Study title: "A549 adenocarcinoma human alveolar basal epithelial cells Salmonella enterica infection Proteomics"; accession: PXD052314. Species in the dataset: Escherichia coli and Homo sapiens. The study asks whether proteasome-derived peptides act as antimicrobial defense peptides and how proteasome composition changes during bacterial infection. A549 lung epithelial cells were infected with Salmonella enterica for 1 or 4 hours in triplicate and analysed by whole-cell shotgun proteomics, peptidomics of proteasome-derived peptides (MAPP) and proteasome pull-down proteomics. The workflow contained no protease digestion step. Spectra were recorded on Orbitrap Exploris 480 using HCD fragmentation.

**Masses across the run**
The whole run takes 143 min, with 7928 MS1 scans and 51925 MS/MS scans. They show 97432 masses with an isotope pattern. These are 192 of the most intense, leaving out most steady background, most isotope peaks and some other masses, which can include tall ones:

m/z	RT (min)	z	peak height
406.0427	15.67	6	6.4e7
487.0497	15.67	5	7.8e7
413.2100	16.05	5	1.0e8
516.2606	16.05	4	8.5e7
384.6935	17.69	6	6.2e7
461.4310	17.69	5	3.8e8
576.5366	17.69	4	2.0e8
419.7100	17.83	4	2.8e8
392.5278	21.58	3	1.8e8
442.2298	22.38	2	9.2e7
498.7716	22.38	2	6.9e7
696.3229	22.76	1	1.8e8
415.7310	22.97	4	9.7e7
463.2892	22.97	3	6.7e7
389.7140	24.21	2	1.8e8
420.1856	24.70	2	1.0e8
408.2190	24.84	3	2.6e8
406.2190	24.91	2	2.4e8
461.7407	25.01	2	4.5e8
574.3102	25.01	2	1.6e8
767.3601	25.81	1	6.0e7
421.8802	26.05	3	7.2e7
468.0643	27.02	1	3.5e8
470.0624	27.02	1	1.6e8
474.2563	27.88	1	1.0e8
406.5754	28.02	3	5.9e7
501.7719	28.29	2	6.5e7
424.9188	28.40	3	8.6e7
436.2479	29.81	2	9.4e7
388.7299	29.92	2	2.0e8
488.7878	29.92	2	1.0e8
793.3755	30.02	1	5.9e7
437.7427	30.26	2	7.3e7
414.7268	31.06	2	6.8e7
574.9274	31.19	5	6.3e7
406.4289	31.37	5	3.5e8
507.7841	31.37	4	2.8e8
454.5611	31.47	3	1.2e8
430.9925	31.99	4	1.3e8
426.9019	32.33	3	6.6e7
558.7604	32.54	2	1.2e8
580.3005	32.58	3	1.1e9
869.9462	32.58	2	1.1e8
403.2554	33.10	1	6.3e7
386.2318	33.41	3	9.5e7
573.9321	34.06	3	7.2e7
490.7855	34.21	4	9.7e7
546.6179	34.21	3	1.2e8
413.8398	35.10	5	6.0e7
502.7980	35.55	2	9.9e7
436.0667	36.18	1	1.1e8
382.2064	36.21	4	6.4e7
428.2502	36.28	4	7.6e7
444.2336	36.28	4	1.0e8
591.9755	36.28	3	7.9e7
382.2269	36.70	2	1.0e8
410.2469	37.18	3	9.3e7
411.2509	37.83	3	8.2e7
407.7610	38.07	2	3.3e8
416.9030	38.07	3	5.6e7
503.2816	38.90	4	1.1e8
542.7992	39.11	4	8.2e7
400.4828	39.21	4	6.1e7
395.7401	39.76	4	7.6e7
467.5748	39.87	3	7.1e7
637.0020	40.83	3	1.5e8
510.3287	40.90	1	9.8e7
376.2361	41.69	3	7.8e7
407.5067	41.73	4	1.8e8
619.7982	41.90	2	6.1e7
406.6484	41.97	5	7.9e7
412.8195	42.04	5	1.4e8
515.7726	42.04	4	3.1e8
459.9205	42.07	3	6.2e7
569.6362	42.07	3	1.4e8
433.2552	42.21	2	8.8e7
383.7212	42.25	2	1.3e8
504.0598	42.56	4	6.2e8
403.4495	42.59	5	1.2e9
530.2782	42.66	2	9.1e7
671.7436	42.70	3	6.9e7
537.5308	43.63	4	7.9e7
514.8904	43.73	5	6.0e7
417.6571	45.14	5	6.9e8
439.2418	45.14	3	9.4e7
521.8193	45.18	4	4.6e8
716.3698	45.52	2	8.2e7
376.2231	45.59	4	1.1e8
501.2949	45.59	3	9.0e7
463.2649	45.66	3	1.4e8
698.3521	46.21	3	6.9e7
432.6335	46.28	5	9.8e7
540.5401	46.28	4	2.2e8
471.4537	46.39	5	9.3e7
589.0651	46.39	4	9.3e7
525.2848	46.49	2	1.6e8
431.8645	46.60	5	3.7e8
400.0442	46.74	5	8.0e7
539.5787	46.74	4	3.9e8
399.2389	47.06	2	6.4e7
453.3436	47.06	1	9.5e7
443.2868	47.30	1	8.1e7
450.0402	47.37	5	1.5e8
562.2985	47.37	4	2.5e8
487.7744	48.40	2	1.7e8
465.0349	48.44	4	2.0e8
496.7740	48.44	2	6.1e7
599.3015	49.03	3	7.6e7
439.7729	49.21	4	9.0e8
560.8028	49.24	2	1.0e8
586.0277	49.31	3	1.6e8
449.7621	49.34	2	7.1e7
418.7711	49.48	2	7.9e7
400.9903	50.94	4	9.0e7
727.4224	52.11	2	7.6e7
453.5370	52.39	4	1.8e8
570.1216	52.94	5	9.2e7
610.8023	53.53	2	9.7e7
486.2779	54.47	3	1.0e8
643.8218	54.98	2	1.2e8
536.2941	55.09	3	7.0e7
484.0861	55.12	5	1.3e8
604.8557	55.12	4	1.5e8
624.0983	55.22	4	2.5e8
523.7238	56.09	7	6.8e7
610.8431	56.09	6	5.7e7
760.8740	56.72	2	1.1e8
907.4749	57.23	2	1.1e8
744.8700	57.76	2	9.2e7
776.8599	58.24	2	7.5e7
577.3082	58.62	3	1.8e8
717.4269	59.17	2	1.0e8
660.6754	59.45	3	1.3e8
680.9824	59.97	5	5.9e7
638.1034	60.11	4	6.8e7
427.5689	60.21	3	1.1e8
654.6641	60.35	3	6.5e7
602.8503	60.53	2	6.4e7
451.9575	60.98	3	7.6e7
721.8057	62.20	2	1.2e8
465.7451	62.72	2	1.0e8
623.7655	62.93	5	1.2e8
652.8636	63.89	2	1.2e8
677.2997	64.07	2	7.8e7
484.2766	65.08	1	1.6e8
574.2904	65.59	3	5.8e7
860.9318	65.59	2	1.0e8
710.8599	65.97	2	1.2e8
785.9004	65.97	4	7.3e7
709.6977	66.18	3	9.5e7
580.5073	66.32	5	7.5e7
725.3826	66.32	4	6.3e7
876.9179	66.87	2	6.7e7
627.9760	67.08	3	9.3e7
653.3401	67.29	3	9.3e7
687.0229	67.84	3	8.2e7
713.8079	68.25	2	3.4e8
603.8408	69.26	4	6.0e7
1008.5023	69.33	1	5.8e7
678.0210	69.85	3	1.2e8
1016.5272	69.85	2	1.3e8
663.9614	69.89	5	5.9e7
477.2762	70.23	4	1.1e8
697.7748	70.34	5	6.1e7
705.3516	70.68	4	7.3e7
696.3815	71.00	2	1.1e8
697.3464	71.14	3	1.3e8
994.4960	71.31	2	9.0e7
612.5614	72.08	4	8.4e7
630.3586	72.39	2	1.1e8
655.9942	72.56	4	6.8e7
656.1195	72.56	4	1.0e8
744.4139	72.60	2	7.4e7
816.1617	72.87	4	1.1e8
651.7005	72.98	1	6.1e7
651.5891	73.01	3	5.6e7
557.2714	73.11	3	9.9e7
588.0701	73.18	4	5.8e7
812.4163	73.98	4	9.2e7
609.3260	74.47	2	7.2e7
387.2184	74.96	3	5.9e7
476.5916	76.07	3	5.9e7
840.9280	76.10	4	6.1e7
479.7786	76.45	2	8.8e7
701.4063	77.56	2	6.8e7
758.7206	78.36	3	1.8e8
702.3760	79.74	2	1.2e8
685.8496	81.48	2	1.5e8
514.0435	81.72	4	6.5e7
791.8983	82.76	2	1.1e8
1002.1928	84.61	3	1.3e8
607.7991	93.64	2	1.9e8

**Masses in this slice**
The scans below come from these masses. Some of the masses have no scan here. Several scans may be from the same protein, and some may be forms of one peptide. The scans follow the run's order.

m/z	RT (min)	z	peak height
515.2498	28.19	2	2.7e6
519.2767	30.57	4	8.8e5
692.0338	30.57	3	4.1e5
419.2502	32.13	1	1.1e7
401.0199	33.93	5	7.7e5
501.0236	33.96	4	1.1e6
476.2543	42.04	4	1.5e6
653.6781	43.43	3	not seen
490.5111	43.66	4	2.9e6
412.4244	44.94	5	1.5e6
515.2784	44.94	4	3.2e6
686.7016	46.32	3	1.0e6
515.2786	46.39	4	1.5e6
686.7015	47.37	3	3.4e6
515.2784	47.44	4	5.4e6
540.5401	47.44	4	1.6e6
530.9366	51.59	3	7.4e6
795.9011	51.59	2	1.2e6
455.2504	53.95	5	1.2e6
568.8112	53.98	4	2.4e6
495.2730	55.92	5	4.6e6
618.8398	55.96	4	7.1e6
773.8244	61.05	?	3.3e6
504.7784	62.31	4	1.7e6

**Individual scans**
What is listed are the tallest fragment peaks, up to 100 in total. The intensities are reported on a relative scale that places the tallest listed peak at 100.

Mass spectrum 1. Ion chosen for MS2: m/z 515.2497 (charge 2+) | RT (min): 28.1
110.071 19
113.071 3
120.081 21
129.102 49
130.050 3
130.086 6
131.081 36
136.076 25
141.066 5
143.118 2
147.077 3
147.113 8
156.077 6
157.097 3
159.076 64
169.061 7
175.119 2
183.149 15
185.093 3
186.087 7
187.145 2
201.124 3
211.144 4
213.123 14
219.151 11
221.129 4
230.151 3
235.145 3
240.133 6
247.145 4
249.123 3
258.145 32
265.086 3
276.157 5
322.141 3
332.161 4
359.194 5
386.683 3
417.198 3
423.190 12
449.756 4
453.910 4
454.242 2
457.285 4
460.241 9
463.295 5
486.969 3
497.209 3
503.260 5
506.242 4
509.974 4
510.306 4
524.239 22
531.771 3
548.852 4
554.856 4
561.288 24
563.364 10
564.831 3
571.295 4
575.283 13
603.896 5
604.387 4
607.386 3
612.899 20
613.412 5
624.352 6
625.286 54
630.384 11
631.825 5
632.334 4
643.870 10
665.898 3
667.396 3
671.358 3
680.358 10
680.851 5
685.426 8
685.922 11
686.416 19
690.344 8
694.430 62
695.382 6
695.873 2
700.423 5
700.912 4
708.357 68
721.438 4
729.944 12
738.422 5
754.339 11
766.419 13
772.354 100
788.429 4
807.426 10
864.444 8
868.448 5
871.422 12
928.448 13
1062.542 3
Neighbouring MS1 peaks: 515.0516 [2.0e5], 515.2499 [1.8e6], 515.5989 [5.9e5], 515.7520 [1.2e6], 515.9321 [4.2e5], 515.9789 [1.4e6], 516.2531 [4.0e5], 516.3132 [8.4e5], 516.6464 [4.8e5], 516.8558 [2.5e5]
Plausible peptides:
1. TGVFTTM(ox)EK - 0.99
Peak annotations: 147.113: y(1) | 276.157: y(2) | 423.190: y(3) | 524.239: y(4) | 625.286: y(5) | 772.354: y(6) | 386.683: y(6)++ | 871.422: y(7) | 928.448: y(8) | 159.076: b(2) | 258.145: b(3) | 754.339: b(7) | 129.102: y(1)-H2O | 130.086: y(1)-NH3 | 359.194: y(3)-CH4SO | 460.241: y(4)-CH4SO | 561.288: y(5)-CH4SO | 708.357: y(6)-CH4SO | 807.426: y(7)-CH4SO | 864.444: y(8)-CH4SO | 141.066: b(2)-H2O | 240.133: b(3)-H2O | 690.344: b(7)-CH4SO | 131.081: a(2) | 230.151: a(3) | 506.242: prec-H2O++ | 497.209: internal FTTM(ox) | 120.081: Imm-F

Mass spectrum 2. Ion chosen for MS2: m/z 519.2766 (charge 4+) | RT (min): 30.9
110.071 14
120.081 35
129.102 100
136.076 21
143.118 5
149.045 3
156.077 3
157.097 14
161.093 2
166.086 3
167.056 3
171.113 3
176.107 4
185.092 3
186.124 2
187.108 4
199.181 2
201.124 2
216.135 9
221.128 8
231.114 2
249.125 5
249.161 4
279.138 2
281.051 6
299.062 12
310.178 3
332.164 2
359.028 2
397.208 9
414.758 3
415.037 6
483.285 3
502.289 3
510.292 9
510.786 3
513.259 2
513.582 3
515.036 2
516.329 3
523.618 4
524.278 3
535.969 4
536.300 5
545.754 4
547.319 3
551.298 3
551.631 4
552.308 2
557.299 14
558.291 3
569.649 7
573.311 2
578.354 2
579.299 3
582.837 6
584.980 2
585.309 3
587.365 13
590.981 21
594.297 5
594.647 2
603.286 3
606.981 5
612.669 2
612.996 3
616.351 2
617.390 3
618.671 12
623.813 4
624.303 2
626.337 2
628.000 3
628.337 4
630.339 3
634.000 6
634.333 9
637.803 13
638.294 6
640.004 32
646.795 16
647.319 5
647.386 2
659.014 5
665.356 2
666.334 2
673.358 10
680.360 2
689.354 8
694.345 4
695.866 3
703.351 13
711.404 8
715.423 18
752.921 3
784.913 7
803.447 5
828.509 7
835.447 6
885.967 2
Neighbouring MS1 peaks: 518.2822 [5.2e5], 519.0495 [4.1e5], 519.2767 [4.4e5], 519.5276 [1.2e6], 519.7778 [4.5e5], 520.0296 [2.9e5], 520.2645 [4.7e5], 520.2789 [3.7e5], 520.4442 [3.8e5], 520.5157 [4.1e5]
Plausible peptides:
1. GVFTTM(ox)EKAGAHLQGGAKRV - 0.99
Peak annotations: 587.365: y(6) | 715.423: y(7) | 828.509: y(8) | 414.758: y(8)++ | 483.285: y(9)++ | 547.319: y(11)++ | 582.837: y(12)++ | 711.404: y(14)++ | 784.913: y(15)++ | 523.618: y(15)+++ | 835.447: y(16)++ | 557.299: y(16)+++ | 885.967: y(17)++ | 590.981: y(17)+++ | 640.004: y(18)+++ | 157.097: b(2) | 510.292: y(10)-NH3++ | 752.921: y(15)-CH4SO++ | 803.447: y(16)-CH4SO++ | 129.102: a(2) | 221.128: internal FT-CO | 231.114: internal FT-H2O | 249.125: internal FT | 110.071: Imm-H | 120.081: Imm-F

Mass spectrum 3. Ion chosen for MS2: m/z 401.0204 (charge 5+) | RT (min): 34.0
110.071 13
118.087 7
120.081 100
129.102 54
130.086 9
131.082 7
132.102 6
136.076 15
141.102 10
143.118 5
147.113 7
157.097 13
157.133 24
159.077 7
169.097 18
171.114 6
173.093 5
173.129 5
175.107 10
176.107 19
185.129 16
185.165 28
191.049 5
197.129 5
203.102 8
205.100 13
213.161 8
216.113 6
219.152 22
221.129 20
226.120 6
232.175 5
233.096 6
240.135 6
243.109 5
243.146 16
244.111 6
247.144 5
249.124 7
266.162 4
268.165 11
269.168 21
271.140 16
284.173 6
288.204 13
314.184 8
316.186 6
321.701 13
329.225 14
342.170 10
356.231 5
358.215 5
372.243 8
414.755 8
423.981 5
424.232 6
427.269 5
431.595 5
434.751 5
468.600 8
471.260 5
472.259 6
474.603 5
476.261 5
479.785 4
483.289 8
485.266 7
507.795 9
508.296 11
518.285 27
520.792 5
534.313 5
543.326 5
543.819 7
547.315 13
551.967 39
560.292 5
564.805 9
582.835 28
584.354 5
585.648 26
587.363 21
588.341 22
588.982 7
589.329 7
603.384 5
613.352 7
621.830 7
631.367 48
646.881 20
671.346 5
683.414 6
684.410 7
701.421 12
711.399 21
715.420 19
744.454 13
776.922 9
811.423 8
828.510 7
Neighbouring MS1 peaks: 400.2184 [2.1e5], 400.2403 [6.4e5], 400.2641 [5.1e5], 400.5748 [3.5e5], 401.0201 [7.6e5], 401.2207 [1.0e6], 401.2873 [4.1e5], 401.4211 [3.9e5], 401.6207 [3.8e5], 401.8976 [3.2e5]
Relative to scan 2, the neutral mass is about 73.01 Da lighter. Recurring here: that scan's y(6), y(7), y(8), y(8)++, y(9)++, y(11)++, y(12)++ and y(14)++.
Plausible peptides:
1. VFTTMEKAGAHLQGGAKRV - 0.99
Peak annotations: 118.087: y(1) | 587.363: y(6) | 715.420: y(7) | 358.215: y(7)++ | 828.510: y(8) | 414.755: y(8)++ | 483.289: y(9)++ | 547.315: y(11)++ | 582.835: y(12)++ | 646.881: y(13)++ | 431.595: y(13)+++ | 711.399: y(14)++ | 474.603: y(14)+++ | 776.922: y(15)++ | 518.285: y(15)+++ | 551.967: y(16)+++ | 585.648: y(17)+++ | 247.144: b(2) | 219.152: a(2) | 243.109: internal QGG | 314.184: internal GGAK | 110.071: Imm-H | 120.081: Imm-F

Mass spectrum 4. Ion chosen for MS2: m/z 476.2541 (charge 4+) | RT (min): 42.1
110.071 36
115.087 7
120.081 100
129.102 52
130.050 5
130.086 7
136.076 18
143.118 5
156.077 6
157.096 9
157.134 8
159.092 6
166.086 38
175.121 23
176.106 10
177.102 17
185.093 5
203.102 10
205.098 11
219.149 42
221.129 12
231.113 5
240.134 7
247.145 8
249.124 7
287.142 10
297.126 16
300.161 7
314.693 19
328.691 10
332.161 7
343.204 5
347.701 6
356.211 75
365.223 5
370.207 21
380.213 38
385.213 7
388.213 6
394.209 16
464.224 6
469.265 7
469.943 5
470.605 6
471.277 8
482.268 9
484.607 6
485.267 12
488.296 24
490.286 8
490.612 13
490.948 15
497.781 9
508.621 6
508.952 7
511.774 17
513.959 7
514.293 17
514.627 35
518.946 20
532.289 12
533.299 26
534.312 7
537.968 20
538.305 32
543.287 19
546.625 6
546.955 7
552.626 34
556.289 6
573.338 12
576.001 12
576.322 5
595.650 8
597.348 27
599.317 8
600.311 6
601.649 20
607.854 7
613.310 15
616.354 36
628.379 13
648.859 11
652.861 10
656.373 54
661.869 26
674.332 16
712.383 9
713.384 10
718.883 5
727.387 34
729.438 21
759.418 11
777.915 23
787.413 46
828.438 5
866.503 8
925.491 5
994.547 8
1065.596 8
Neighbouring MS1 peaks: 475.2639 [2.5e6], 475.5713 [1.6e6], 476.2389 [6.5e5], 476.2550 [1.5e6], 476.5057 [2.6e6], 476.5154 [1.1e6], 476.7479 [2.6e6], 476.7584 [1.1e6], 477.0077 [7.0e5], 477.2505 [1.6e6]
Relative to scan 3, this peptide measures about 99.08 Da lighter. The peaks in common include that scan's b(2). Moved by the same mass, divided by the ion's charge: scan 3's y(6) to 488.296 (y(5) here), y(7) to 616.354 (y(6) here), y(8) to 729.438 (y(7) here), y(8)++ to 365.223 (y(7)++ here), y(11)++ to 497.781 (y(10)++ here).
Plausible peptides:
1. VFTTMEKAGAHLQGGAKR - 0.99
Peak annotations: 175.121: y(1) | 488.296: y(5) | 616.354: y(6) | 729.438: y(7) | 365.223: y(7)++ | 866.503: y(8) | 469.265: y(9)++ | 994.547: y(10) | 497.781: y(10)++ | 1065.596: y(11) | 533.299: y(11)++ | 597.348: y(12)++ | 661.869: y(13)++ | 727.387: y(14)++ | 485.267: y(14)+++ | 777.915: y(15)++ | 518.946: y(15)+++ | 828.438: y(16)++ | 552.626: y(16)+++ | 601.649: y(17)+++ | 247.145: b(2) | 652.861: y(13)-H2O++ | 718.883: y(14)-NH3++ | 219.149: a(2) | 110.071: Imm-H | 120.081: Imm-F

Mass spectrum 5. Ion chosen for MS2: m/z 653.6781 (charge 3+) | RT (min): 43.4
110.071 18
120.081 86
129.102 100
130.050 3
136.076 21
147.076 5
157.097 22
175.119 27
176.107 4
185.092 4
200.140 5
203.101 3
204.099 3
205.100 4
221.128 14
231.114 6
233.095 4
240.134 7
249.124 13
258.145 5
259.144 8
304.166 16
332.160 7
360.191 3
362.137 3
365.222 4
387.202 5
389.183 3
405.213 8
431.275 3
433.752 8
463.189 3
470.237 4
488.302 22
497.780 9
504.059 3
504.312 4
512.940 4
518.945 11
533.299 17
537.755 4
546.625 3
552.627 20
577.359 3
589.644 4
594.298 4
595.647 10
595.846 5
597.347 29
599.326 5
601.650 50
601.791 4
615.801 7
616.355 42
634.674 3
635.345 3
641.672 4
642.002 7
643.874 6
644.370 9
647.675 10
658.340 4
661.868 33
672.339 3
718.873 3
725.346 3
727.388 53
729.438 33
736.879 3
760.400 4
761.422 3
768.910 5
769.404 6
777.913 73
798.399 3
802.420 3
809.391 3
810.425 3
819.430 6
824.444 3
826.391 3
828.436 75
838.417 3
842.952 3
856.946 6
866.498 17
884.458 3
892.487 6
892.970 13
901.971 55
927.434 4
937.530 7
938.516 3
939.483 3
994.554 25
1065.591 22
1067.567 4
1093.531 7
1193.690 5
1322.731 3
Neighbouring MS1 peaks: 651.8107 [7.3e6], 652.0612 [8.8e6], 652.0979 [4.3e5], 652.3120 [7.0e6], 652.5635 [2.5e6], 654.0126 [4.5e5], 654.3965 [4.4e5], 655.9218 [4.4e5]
Relative to scan 4, the neutral mass is about 57.03 Da heavier. The peaks in common include that scan's y(11)++, y(12)++, y(13)++, y(14)++, y(15)++, y(16)++, y(16)+++ and y(17)+++. Moved by the same mass: scan 4's b(2) to 304.166 (b(3) here).
Plausible peptides:
1. GVFTTMEKAGAHLQGGAKR - 0.99
Peak annotations: 175.119: y(1) | 431.275: y(4) | 616.355: y(6) | 729.438: y(7) | 365.222: y(7)++ | 866.498: y(8) | 433.752: y(8)++ | 937.530: y(9) | 994.554: y(10) | 497.780: y(10)++ | 1065.591: y(11) | 533.299: y(11)++ | 1193.690: y(12) | 597.347: y(12)++ | 1322.731: y(13) | 661.868: y(13)++ | 727.388: y(14)++ | 777.913: y(15)++ | 828.436: y(16)++ | 552.627: y(16)+++ | 901.971: y(17)++ | 601.650: y(17)+++ | 634.674: y(18)+++ | 157.097: b(2) | 304.166: b(3) | 405.213: b(4) | 1093.531: b(11) | 615.801: b(12)++ | 672.339: b(13)++ | 599.326: y(6)-NH3 | 718.873: y(14)-NH3++ | 768.910: y(15)-H2O++ | 769.404: y(15)-NH3++ | 819.430: y(16)-H2O++ | 387.202: b(4)-H2O | 129.102: a(2) | 647.675: prec-H2O+++ | 185.092: internal TT-H2O | 200.140: internal KA | 203.101: internal TT | 205.100: internal TM-CO | 221.128: internal FT-CO | 231.114: internal FT-H2O | 233.095: internal TM | 240.134: internal EK-H2O | 249.124: internal FT | 258.145: internal EK | 362.137: internal TME | 389.183: internal MEK | 463.189: internal TTME | 110.071: Imm-H | 120.081: Imm-F

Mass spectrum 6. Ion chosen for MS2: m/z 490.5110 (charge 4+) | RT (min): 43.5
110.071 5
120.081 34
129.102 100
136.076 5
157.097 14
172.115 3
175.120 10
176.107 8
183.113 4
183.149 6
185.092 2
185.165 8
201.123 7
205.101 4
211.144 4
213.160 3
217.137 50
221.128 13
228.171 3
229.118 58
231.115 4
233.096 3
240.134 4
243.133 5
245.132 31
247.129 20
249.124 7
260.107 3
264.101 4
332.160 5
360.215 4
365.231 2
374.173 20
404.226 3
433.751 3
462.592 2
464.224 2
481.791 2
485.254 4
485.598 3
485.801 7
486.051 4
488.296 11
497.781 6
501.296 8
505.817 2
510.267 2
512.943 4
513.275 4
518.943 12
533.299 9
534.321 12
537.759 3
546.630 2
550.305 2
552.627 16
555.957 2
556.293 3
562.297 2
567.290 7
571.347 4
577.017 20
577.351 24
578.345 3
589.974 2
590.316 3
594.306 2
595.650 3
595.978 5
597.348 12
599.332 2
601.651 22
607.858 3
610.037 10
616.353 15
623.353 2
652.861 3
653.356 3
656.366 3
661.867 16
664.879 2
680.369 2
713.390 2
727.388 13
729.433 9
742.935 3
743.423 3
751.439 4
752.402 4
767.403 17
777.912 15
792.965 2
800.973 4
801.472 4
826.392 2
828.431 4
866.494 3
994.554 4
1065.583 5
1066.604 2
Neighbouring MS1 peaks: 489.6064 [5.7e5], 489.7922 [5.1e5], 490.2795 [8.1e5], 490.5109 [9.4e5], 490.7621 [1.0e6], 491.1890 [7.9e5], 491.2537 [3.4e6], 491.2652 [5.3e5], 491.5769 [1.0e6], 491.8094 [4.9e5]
The same neutral mass as scan 5, in a different charge state and at about the same time. The peaks in common include scan 5's y(11)++, y(12)++, y(13)++, y(14)++, y(15)++, y(16)++, y(16)+++ and y(17)+++.
Plausible peptides:
1. GVFTTMEKAGAHLQGGAKR - 0.99
Peak annotations: 175.120: y(1) | 488.296: y(5) | 616.353: y(6) | 729.433: y(7) | 866.494: y(8) | 433.751: y(8)++ | 994.554: y(10) | 497.781: y(10)++ | 1065.583: y(11) | 533.299: y(11)++ | 597.348: y(12)++ | 661.867: y(13)++ | 727.388: y(14)++ | 777.912: y(15)++ | 518.943: y(15)+++ | 828.431: y(16)++ | 552.627: y(16)+++ | 601.651: y(17)+++ | 157.097: b(2) | 599.332: y(6)-NH3 | 652.861: y(13)-H2O++ | 653.356: y(13)-NH3++ | 129.102: a(2) | 205.101: internal TM-CO | 221.128: internal FT-CO | 231.115: internal FT-H2O | 233.096: internal TM | 249.124: internal FT | 110.071: Imm-H | 120.081: Imm-F
Likely interfering peptide: VLSLYATGR/2 at m/z 490.28, with 213.160: b(2) | 404.226: y(4) | 567.290: y(5) | 680.369: y(6) | 767.403: y(7)

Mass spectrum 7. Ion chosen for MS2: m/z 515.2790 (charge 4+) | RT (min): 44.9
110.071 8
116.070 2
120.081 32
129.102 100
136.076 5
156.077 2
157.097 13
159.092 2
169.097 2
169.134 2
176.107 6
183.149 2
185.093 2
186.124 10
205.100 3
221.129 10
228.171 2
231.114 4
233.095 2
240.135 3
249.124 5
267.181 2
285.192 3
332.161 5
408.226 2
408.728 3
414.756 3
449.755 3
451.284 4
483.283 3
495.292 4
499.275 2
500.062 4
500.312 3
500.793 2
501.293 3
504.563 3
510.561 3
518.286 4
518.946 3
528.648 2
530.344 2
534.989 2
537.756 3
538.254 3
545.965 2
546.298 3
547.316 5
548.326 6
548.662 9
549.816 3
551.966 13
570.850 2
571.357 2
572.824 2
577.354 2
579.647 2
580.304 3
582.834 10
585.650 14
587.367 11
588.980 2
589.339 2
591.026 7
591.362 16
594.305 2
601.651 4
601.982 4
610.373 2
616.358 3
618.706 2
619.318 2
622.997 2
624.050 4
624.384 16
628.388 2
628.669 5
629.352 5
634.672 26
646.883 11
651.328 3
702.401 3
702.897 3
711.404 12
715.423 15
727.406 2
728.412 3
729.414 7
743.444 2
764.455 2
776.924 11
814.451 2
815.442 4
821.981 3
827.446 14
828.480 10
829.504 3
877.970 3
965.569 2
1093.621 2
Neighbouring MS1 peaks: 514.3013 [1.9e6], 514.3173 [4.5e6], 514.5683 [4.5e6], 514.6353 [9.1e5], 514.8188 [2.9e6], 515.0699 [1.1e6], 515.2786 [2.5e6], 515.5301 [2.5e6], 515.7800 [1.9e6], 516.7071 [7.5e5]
Relative to scan 2, this peptide measures about 15.99 Da lighter. The peaks in common include that scan's b(2), y(6), y(7), y(8)++, y(9)++, y(11)++, y(12)++ and y(14)++. Shifted by that mass, divided by the ion's charge: scan 2's y(15)++ to 776.924, y(15)+++ to 518.286, y(16)++ to 827.446, y(16)+++ to 551.966, y(17)++ to 877.970.
Plausible peptides:
1. GVFTTMEKAGAHLQGGAKRV - 0.99
Peak annotations: 530.344: y(5) | 587.367: y(6) | 715.423: y(7) | 414.756: y(8)++ | 965.569: y(9) | 483.283: y(9)++ | 1093.621: y(11) | 547.316: y(11)++ | 582.834: y(12)++ | 646.883: y(13)++ | 711.404: y(14)++ | 776.924: y(15)++ | 518.286: y(15)+++ | 827.446: y(16)++ | 551.966: y(16)+++ | 877.970: y(17)++ | 585.650: y(17)+++ | 634.672: y(18)+++ | 157.097: b(2) | 702.401: y(14)-H2O++ | 702.897: y(14)-NH3++ | 129.102: a(2) | 205.100: internal TM-CO | 221.129: internal FT-CO | 231.114: internal FT-H2O | 233.095: internal TM | 249.124: internal FT | 110.071: Imm-H | 120.081: Imm-F

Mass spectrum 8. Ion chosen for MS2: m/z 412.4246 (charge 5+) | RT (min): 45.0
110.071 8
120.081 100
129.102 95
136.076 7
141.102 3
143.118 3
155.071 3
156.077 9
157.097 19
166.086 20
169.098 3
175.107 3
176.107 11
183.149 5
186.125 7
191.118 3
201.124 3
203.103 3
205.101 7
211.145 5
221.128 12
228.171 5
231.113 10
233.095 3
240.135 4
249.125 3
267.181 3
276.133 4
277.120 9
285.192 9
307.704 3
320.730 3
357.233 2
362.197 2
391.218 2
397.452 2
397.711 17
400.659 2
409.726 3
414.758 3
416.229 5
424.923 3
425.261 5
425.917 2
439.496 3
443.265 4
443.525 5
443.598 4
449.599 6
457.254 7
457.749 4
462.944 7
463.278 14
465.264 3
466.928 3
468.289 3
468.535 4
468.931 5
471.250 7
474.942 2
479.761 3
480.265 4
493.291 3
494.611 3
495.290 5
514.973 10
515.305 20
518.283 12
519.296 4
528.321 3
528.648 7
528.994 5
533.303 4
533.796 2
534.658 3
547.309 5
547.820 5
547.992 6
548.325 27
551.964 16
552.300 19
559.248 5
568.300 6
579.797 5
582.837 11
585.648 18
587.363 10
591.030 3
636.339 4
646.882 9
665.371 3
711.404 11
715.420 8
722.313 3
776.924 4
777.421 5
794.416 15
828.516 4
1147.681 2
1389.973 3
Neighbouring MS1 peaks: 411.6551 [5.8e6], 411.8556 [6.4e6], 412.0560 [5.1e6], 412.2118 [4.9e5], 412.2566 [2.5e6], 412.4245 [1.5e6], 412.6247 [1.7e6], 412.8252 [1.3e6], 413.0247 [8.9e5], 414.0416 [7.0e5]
Same neutral mass as scan 7, at another charge and at about the same time. Recurring here: that scan's y(11)++, y(12)++, y(13)++, y(14)++, y(15)++, y(15)+++, y(16)+++ and y(17)+++.
Plausible peptides:
1. GVFTTMEKAGAHLQGGAKRV - 0.99
Peak annotations: 587.363: y(6) | 715.420: y(7) | 828.516: y(8) | 414.758: y(8)++ | 547.309: y(11)++ | 582.837: y(12)++ | 646.882: y(13)++ | 711.404: y(14)++ | 776.924: y(15)++ | 518.283: y(15)+++ | 551.964: y(16)+++ | 585.648: y(17)+++ | 157.097: b(2) | 129.102: a(2) | 175.107: internal TT-CO | 203.103: internal TT | 205.101: internal TM-CO | 221.128: internal FT-CO | 231.113: internal FT-H2O | 233.095: internal TM | 249.125: internal FT | 110.071: Imm-H | 120.081: Imm-F | 552.300: y(16)+++ M+1 | 777.421: y(15)++ M+1

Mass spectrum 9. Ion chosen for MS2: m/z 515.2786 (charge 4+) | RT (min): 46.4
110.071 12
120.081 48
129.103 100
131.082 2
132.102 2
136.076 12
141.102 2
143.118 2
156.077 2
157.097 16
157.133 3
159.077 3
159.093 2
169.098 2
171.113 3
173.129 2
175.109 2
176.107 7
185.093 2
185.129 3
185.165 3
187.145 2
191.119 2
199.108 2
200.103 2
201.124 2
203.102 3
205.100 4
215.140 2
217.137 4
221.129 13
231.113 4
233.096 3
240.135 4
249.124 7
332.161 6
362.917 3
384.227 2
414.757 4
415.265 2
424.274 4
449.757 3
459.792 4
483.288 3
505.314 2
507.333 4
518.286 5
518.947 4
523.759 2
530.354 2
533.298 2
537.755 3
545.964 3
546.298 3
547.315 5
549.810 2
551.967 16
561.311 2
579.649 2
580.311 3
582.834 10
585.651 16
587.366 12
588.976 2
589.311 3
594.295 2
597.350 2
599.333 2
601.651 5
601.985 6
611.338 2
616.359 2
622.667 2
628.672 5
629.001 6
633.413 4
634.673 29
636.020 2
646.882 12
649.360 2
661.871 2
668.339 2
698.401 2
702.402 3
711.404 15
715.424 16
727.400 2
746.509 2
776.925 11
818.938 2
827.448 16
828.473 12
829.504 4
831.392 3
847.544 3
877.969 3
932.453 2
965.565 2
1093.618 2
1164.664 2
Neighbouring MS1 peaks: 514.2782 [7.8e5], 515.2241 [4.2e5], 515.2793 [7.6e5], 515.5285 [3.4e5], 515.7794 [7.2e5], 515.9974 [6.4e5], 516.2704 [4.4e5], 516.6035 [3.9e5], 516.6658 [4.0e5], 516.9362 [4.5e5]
The same neutral mass as scan 8, at another charge. Shared peaks include that scan's y(11)++, y(12)++, y(13)++, y(14)++, y(15)++, y(15)+++, y(16)+++ and y(17)+++.
Plausible peptides:
1. GVFTTMEKAGAHLQGGAKRV - 0.99
Peak annotations: 587.366: y(6) | 715.424: y(7) | 414.757: y(8)++ | 965.565: y(9) | 483.288: y(9)++ | 1093.618: y(11) | 547.315: y(11)++ | 1164.664: y(12) | 582.834: y(12)++ | 646.882: y(13)++ | 711.404: y(14)++ | 776.925: y(15)++ | 518.286: y(15)+++ | 827.448: y(16)++ | 551.967: y(16)+++ | 877.969: y(17)++ | 585.651: y(17)+++ | 634.673: y(18)+++ | 157.097: b(2) | 698.401: y(7)-NH3 | 702.402: y(14)-H2O++ | 818.938: y(16)-NH3++ | 129.103: a(2) | 175.109: internal TT-CO | 185.093: internal TT-H2O | 200.103: internal AGA | 203.102: internal TT | 205.100: internal TM-CO | 221.129: internal FT-CO | 231.113: internal FT-H2O | 233.096: internal TM | 249.124: internal FT | 110.071: Imm-H | 120.081: Imm-F

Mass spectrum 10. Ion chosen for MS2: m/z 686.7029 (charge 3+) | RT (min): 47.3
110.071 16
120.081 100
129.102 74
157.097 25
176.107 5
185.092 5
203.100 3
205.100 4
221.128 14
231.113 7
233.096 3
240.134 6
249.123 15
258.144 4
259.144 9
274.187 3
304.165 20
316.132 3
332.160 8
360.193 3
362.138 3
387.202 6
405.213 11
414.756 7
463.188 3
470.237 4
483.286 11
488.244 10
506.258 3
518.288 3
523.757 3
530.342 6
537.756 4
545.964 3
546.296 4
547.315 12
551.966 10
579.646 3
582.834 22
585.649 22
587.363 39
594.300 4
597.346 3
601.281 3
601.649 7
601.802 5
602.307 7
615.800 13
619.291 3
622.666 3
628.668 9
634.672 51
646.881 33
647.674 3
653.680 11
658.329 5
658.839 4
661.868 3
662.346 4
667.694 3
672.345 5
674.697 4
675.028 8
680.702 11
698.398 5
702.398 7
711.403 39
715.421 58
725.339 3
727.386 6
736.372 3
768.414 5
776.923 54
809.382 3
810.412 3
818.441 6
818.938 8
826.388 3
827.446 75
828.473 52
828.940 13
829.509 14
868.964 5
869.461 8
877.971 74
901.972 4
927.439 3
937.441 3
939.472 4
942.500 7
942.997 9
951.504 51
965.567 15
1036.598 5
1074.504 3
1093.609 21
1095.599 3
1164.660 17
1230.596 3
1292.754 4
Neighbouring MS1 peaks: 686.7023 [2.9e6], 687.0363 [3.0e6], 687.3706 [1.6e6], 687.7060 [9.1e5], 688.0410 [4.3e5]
Same neutral mass as scan 7, in a different charge state, but 2 min later. The peaks in common include that scan's y(12)++, y(13)++, y(14)++, y(15)++, y(16)++, y(17)++, y(17)+++ and y(18)+++.
Plausible peptides:
1. GVFTTMEKAGAHLQGGAKRV - 0.99
Peak annotations: 274.187: y(2) | 530.342: y(5) | 587.363: y(6) | 715.421: y(7) | 414.756: y(8)++ | 965.567: y(9) | 483.286: y(9)++ | 1036.598: y(10) | 547.315: y(11)++ | 1164.660: y(12) | 582.834: y(12)++ | 1292.754: y(13) | 646.881: y(13)++ | 711.403: y(14)++ | 776.923: y(15)++ | 827.446: y(16)++ | 877.971: y(17)++ | 585.649: y(17)+++ | 951.504: y(18)++ | 634.672: y(18)+++ | 667.694: y(19)+++ | 157.097: b(2) | 304.165: b(3) | 405.213: b(4) | 506.258: b(5) | 1230.596: b(12) | 615.800: b(12)++ | 672.345: b(13)++ | 736.372: b(14)++ | 698.398: y(7)-NH3 | 702.398: y(14)-H2O++ | 768.414: y(15)-NH3++ | 818.441: y(16)-H2O++ | 818.938: y(16)-NH3++ | 868.964: y(17)-H2O++ | 869.461: y(17)-NH3++ | 942.500: y(18)-H2O++ | 942.997: y(18)-NH3++ | 387.202: b(4)-H2O | 619.291: b(6)-H2O | 129.102: a(2) | 680.702: prec-H2O+++ | 205.100: internal TM-CO | 221.128: internal FT-CO | 231.113: internal FT-H2O | 233.096: internal TM | 240.134: internal EK-H2O | 249.123: internal FT | 258.144: internal EK | 362.138: internal TME | 463.188: internal TTME | 110.071: Imm-H | 120.081: Imm-F

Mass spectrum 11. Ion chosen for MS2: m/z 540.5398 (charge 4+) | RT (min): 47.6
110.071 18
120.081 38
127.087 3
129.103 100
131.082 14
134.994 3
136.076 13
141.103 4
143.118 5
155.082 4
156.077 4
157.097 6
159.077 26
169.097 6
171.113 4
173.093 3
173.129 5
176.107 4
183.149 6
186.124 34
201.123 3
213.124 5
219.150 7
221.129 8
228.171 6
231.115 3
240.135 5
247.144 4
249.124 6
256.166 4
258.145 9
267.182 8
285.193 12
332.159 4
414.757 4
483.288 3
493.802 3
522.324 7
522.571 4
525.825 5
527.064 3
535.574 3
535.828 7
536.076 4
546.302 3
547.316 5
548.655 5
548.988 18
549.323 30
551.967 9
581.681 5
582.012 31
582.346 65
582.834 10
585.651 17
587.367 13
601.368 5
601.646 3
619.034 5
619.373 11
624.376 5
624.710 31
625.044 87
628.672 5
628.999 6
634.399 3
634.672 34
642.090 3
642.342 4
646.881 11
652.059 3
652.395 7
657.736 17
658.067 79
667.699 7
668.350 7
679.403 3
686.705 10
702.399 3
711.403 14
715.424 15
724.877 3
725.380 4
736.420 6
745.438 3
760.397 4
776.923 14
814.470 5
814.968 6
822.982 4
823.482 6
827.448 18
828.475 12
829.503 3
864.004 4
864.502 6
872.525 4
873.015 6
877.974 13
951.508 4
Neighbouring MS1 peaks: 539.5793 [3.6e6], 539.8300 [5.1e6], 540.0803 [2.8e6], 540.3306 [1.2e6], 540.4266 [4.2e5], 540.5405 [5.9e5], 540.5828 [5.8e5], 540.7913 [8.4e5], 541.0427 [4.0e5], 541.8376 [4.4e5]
Compared with scan 7, this peptide measures about 101.04 Da heavier. The peaks in common include that scan's y(13)++, y(14)++, y(15)++, y(16)++, y(16)+++, y(17)++, y(17)+++ and y(18)+++. Shifted by that mass: scan 7's b(2) to 258.145 (b(3) here).
Plausible peptides:
1. TGVFTTMEKAGAHLQGGAKRV - 0.99
Peak annotations: 587.367: y(6) | 715.424: y(7) | 414.757: y(8)++ | 483.288: y(9)++ | 547.316: y(11)++ | 582.834: y(12)++ | 646.881: y(13)++ | 711.403: y(14)++ | 776.923: y(15)++ | 827.448: y(16)++ | 551.967: y(16)+++ | 877.974: y(17)++ | 585.651: y(17)+++ | 951.508: y(18)++ | 634.672: y(18)+++ | 667.699: y(19)+++ | 686.705: y(20)+++ | 159.077: b(2) | 258.145: b(3) | 702.399: y(14)-H2O++ | 240.135: b(3)-H2O | 131.082: a(2) | 110.071: Imm-H | 120.081: Imm-F

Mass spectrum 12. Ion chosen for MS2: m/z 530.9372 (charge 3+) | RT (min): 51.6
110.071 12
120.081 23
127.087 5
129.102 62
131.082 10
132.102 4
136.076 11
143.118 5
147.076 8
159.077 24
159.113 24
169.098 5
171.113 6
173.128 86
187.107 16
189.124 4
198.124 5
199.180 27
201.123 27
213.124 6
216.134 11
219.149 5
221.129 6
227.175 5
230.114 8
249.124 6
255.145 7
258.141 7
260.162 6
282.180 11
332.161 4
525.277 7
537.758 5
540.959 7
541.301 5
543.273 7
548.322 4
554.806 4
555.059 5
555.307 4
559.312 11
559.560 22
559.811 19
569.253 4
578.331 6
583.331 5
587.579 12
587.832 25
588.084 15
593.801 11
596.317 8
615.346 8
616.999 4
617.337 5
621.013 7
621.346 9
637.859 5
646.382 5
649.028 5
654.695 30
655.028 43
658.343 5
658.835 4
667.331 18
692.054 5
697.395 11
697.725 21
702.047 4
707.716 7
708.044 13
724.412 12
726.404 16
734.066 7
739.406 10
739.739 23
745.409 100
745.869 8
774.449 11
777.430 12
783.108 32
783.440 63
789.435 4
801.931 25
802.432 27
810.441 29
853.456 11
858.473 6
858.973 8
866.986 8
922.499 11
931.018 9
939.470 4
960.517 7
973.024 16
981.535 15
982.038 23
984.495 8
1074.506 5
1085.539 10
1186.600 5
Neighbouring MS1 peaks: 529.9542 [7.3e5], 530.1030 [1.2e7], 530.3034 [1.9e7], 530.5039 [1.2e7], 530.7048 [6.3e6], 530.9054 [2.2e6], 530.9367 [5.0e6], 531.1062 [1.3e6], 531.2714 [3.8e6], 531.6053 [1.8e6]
Compared with scan 11, the neutral mass is about 568.34 Da lighter. The peaks in common include that scan's b(2) and b(3). Moved by the same mass, divided by the ion's charge: that scan's y(16)++ to 543.273 (y(10)++ here), y(17)++ to 593.801 (y(11)++ here), y(18)++ to 667.331 (y(12)++ here).
Plausible peptides:
1. TGVFTTMEKAGAHLQ - 0.90
Peak annotations: 147.076: y(1) | 260.162: y(2) | 525.277: y(5) | 596.317: y(6) | 724.412: y(7) | 853.456: y(8) | 984.495: y(9) | 1085.539: y(10) | 543.273: y(10)++ | 1186.600: y(11) | 593.801: y(11)++ | 667.331: y(12)++ | 159.077: b(2) | 258.141: b(3) | 131.082: a(2) | 110.071: Imm-H | 120.081: Imm-F

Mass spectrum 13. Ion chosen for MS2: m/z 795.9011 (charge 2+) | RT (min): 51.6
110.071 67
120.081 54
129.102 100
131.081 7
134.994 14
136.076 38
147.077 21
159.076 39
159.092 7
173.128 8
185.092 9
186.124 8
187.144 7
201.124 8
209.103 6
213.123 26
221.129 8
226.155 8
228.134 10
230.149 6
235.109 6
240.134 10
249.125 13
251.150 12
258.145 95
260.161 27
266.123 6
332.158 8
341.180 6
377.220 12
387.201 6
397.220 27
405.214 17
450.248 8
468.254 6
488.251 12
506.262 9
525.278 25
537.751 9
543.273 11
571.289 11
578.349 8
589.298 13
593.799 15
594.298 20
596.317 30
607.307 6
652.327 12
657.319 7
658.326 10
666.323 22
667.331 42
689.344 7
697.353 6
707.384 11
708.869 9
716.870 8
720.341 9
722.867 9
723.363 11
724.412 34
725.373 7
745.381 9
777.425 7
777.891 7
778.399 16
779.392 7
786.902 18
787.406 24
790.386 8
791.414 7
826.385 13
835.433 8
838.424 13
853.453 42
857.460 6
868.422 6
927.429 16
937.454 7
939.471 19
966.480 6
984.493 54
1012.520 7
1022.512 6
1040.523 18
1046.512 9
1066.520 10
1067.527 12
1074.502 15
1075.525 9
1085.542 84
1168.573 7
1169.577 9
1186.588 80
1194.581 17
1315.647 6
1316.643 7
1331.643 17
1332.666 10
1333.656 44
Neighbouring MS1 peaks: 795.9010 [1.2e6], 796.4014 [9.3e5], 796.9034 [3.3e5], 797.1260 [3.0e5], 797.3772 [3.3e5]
Same neutral mass as scan 12, at another charge and at about the same time. The peaks in common include scan 12's y(7), y(8), y(9), y(10), y(10)++, y(11), y(11)++ and y(12)++.
Plausible peptides:
1. TGVFTTMEKAGAHLQ - 0.99
Peak annotations: 147.077: y(1) | 260.161: y(2) | 397.220: y(3) | 468.254: y(4) | 525.278: y(5) | 596.317: y(6) | 724.412: y(7) | 853.453: y(8) | 984.493: y(9) | 1085.542: y(10) | 543.273: y(10)++ | 1186.588: y(11) | 593.799: y(11)++ | 1333.656: y(12) | 667.331: y(12)++ | 716.870: y(13)++ | 745.381: y(14)++ | 159.076: b(2) | 258.145: b(3) | 405.214: b(4) | 506.262: b(5) | 607.307: b(6) | 1066.520: b(10) | 1194.581: b(12) | 1331.643: b(13) | 666.323: b(13)++ | 722.867: b(14)++ | 450.248: y(4)-H2O | 707.384: y(7)-NH3 | 835.433: y(8)-H2O | 966.480: y(9)-H2O | 1067.527: y(10)-H2O | 1168.573: y(11)-H2O | 1315.647: y(12)-H2O | 1316.643: y(12)-NH3 | 658.326: y(12)-H2O++ | 240.134: b(3)-H2O | 387.201: b(4)-H2O | 488.251: b(5)-H2O | 589.298: b(6)-H2O | 720.341: b(7)-H2O | 657.319: b(13)-H2O++ | 131.081: a(2) | 230.149: a(3) | 377.220: a(4) | 786.902: prec-H2O++ | 209.103: internal AH | 221.129: internal FT-CO | 249.125: internal FT | 251.150: internal HL | 266.123: internal GAH | 110.071: Imm-H | 120.081: Imm-F | 594.298: y(11)++ M+1 | 723.363: b(14)++ M+1 | 787.406: prec-H2O++ M+1 | 1169.577: y(11)-H2O M+1

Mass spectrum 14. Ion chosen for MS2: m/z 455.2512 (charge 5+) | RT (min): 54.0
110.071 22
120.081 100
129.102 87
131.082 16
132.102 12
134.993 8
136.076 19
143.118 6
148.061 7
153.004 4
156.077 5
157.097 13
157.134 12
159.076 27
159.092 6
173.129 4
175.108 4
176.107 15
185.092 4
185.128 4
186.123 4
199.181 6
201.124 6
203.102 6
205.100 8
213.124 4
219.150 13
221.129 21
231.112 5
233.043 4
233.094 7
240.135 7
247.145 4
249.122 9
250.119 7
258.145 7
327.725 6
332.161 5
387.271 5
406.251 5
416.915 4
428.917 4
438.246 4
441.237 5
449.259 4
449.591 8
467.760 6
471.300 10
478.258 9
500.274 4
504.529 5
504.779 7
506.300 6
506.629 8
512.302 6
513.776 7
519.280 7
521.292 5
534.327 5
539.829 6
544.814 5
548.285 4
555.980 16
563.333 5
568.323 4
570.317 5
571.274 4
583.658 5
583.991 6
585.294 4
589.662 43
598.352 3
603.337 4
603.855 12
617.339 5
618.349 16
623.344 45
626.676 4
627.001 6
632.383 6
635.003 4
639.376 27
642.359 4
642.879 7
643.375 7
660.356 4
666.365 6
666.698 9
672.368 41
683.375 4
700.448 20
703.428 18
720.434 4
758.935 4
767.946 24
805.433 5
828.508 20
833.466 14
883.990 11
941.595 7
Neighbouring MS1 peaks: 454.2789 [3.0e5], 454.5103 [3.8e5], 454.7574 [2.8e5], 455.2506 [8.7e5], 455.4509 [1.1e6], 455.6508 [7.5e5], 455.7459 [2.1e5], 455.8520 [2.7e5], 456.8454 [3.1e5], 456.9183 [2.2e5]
Relative to scan 11, this peptide measures about 113.09 Da heavier. The peaks in common include that scan's b(2) and b(3). Moved by the same mass, divided by the ion's charge: scan 11's y(6) to 700.448 (y(7) here), y(7) to 828.508 (y(8) here), y(8)++ to 471.300 (y(9)++ here), y(9)++ to 539.829 (y(10)++ here), y(11)++ to 603.855 (y(12)++ here).
Plausible peptides:
1. TGVFTTMEKAGAHLQGGAKRVI - 0.99
Peak annotations: 132.102: y(1) | 387.271: y(3) | 700.448: y(7) | 828.508: y(8) | 941.595: y(9) | 471.300: y(9)++ | 539.829: y(10)++ | 603.855: y(12)++ | 639.376: y(13)++ | 703.428: y(14)++ | 767.946: y(15)++ | 512.302: y(15)+++ | 833.466: y(16)++ | 555.980: y(16)+++ | 883.990: y(17)++ | 589.662: y(17)+++ | 623.344: y(18)+++ | 672.368: y(19)+++ | 159.076: b(2) | 258.145: b(3) | 758.935: y(15)-H2O++ | 240.135: b(3)-H2O | 131.082: a(2) | 129.102: internal GV-CO | 157.097: internal GV | 175.108: internal TT-CO | 185.092: internal TT-H2O | 203.102: internal TT | 205.100: internal TM-CO | 219.150: internal VF-CO | 221.129: internal FT-CO | 231.112: internal FT-H2O | 233.094: internal TM | 247.145: internal VF | 249.122: internal FT | 110.071: Imm-H | 120.081: Imm-F

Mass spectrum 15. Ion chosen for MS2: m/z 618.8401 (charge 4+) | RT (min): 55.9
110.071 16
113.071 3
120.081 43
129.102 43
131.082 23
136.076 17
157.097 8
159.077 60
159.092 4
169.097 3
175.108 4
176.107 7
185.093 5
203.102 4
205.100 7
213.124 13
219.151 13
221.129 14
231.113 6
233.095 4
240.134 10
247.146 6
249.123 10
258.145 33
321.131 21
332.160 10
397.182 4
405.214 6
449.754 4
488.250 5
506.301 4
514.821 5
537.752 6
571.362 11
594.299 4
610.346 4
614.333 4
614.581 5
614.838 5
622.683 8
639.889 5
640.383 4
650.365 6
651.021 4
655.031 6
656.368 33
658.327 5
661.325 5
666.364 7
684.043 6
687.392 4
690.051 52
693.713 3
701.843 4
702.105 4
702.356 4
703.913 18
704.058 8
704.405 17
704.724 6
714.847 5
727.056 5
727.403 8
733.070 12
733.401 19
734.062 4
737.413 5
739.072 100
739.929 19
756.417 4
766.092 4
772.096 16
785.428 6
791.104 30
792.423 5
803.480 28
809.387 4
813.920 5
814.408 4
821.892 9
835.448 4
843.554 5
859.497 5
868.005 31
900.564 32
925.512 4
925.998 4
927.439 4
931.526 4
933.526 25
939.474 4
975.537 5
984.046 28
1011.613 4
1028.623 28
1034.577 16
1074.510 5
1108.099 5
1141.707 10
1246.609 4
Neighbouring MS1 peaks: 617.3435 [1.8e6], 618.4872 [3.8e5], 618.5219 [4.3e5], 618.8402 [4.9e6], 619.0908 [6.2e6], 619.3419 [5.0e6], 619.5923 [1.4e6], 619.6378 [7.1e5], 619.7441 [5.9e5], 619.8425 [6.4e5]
Relative to scan 14, this peptide measures about 200.11 Da heavier. Shared peaks include scan 14's b(2) and b(3). Shifted by that mass, divided by the ion's charge: that scan's y(7) to 900.564 (y(9) here), y(8) to 1028.623 (y(10) here), y(9) to 1141.707 (y(11) here), y(9)++ to 571.362 (y(11)++ here), y(10)++ to 639.889 (y(12)++ here).
Plausible peptides:
1. TGVFTTMEKAGAHLQGGAKRVIIS - 0.99
Peak annotations: 900.564: y(9) | 1028.623: y(10) | 514.821: y(10)++ | 1141.707: y(11) | 571.362: y(11)++ | 639.889: y(12)++ | 703.913: y(14)++ | 803.480: y(16)++ | 868.005: y(17)++ | 933.526: y(18)++ | 622.683: y(18)+++ | 984.046: y(19)++ | 656.368: y(19)+++ | 1034.577: y(20)++ | 690.051: y(20)+++ | 1108.099: y(21)++ | 739.072: y(21)+++ | 772.096: y(22)+++ | 791.104: y(23)+++ | 159.077: b(2) | 258.145: b(3) | 405.214: b(4) | 506.301: y(10)-NH3++ | 859.497: y(17)-NH3++ | 975.537: y(19)-NH3++ | 240.134: b(3)-H2O | 488.250: b(5)-H2O | 131.082: a(2) | 614.333: prec-H2O++++ | 614.581: prec-NH3++++ | 129.102: internal GV-CO | 157.097: internal GV | 175.108: internal TT-CO | 185.093: internal TT-H2O | 203.102: internal TT | 205.100: internal TM-CO | 219.151: internal VF-CO | 221.129: internal FT-CO | 231.113: internal FT-H2O | 233.095: internal TM | 247.146: internal VF | 249.123: internal FT | 110.071: Imm-H | 120.081: Imm-F

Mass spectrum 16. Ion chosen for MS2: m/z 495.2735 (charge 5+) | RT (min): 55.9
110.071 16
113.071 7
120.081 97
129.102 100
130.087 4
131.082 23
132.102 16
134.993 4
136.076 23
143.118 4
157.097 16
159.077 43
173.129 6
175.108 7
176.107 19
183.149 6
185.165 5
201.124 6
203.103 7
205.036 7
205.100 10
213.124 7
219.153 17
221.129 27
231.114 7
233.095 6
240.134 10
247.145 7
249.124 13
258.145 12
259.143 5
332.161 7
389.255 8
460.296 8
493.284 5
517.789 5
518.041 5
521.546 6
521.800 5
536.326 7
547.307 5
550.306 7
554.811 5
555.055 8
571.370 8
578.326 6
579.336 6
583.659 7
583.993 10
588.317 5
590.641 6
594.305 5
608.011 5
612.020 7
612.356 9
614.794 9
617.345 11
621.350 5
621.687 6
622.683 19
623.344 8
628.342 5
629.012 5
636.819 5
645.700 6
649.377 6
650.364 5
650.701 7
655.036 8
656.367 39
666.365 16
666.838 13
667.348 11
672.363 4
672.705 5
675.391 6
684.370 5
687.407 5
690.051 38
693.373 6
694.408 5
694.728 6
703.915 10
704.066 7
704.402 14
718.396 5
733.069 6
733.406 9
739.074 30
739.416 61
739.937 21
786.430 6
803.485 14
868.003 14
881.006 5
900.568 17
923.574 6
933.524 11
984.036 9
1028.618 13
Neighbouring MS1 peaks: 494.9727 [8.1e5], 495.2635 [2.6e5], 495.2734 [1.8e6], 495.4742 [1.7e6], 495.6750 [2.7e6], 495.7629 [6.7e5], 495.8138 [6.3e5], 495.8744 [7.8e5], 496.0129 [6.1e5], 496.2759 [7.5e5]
Same neutral mass as scan 15, at another charge and at about the same time. The peaks in common include that scan's y(16)++, y(17)++, y(18)++, y(18)+++, y(19)++, y(19)+++, y(20)+++ and y(21)+++.
Plausible peptides:
1. TGVFTTMEKAGAHLQGGAKRVIIS - 0.90
Peak annotations: 900.568: y(9) | 1028.618: y(10) | 703.915: y(14)++ | 803.485: y(16)++ | 868.003: y(17)++ | 933.524: y(18)++ | 622.683: y(18)+++ | 984.036: y(19)++ | 656.367: y(19)+++ | 690.051: y(20)+++ | 739.074: y(21)+++ | 159.077: b(2) | 258.145: b(3) | 201.124: y(2)-H2O | 240.134: b(3)-H2O | 131.082: a(2) | 110.071: Imm-H | 120.081: Imm-F

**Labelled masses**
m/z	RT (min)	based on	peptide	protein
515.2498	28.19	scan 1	TGVFTTM(ox)EK	GAPDH
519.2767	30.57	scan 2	GVFTTM(ox)EKAGAHLQGGAKRV	GAPDH
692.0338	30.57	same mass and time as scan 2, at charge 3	GVFTTM(ox)EKAGAHLQGGAKRV	GAPDH
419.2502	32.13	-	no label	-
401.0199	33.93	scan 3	VFTTMEKAGAHLQGGAKRV	GAPDH
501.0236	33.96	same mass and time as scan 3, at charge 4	VFTTMEKAGAHLQGGAKRV	GAPDH
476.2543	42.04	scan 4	VFTTMEKAGAHLQGGAKR	GAPDH
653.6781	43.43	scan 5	GVFTTMEKAGAHLQGGAKR	GAPDH
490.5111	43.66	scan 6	GVFTTMEKAGAHLQGGAKR	GAPDH
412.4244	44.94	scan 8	GVFTTMEKAGAHLQGGAKRV	GAPDH
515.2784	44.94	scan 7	GVFTTMEKAGAHLQGGAKRV	GAPDH
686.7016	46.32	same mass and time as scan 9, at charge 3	GVFTTMEKAGAHLQGGAKRV	GAPDH
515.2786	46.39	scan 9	GVFTTMEKAGAHLQGGAKRV	GAPDH
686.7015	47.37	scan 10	GVFTTMEKAGAHLQGGAKRV	GAPDH
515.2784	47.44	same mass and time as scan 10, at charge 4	GVFTTMEKAGAHLQGGAKRV	GAPDH
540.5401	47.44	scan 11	TGVFTTMEKAGAHLQGGAKRV	GAPDH
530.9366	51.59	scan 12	TGVFTTMEKAGAHLQ	GAPDH
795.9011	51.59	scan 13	TGVFTTMEKAGAHLQ	GAPDH
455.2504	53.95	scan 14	TGVFTTMEKAGAHLQGGAKRVI	GAPDH
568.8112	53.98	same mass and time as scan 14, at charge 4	TGVFTTMEKAGAHLQGGAKRVI	GAPDH
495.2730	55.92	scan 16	TGVFTTMEKAGAHLQGGAKRVIIS	GAPDH
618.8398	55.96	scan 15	TGVFTTMEKAGAHLQGGAKRVIIS	GAPDH
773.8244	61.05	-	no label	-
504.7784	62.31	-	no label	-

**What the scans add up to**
- Scans 1, 2, 3, 4, 5, 6, 7, 8, 9, 10, 11, 12, 13, 14, 15 and 16: 9 peptides of Glyceraldehyde-3-phosphate dehydrogenase (GAPDH, P04406). These scans cover residues 99-122 of its 335 residues.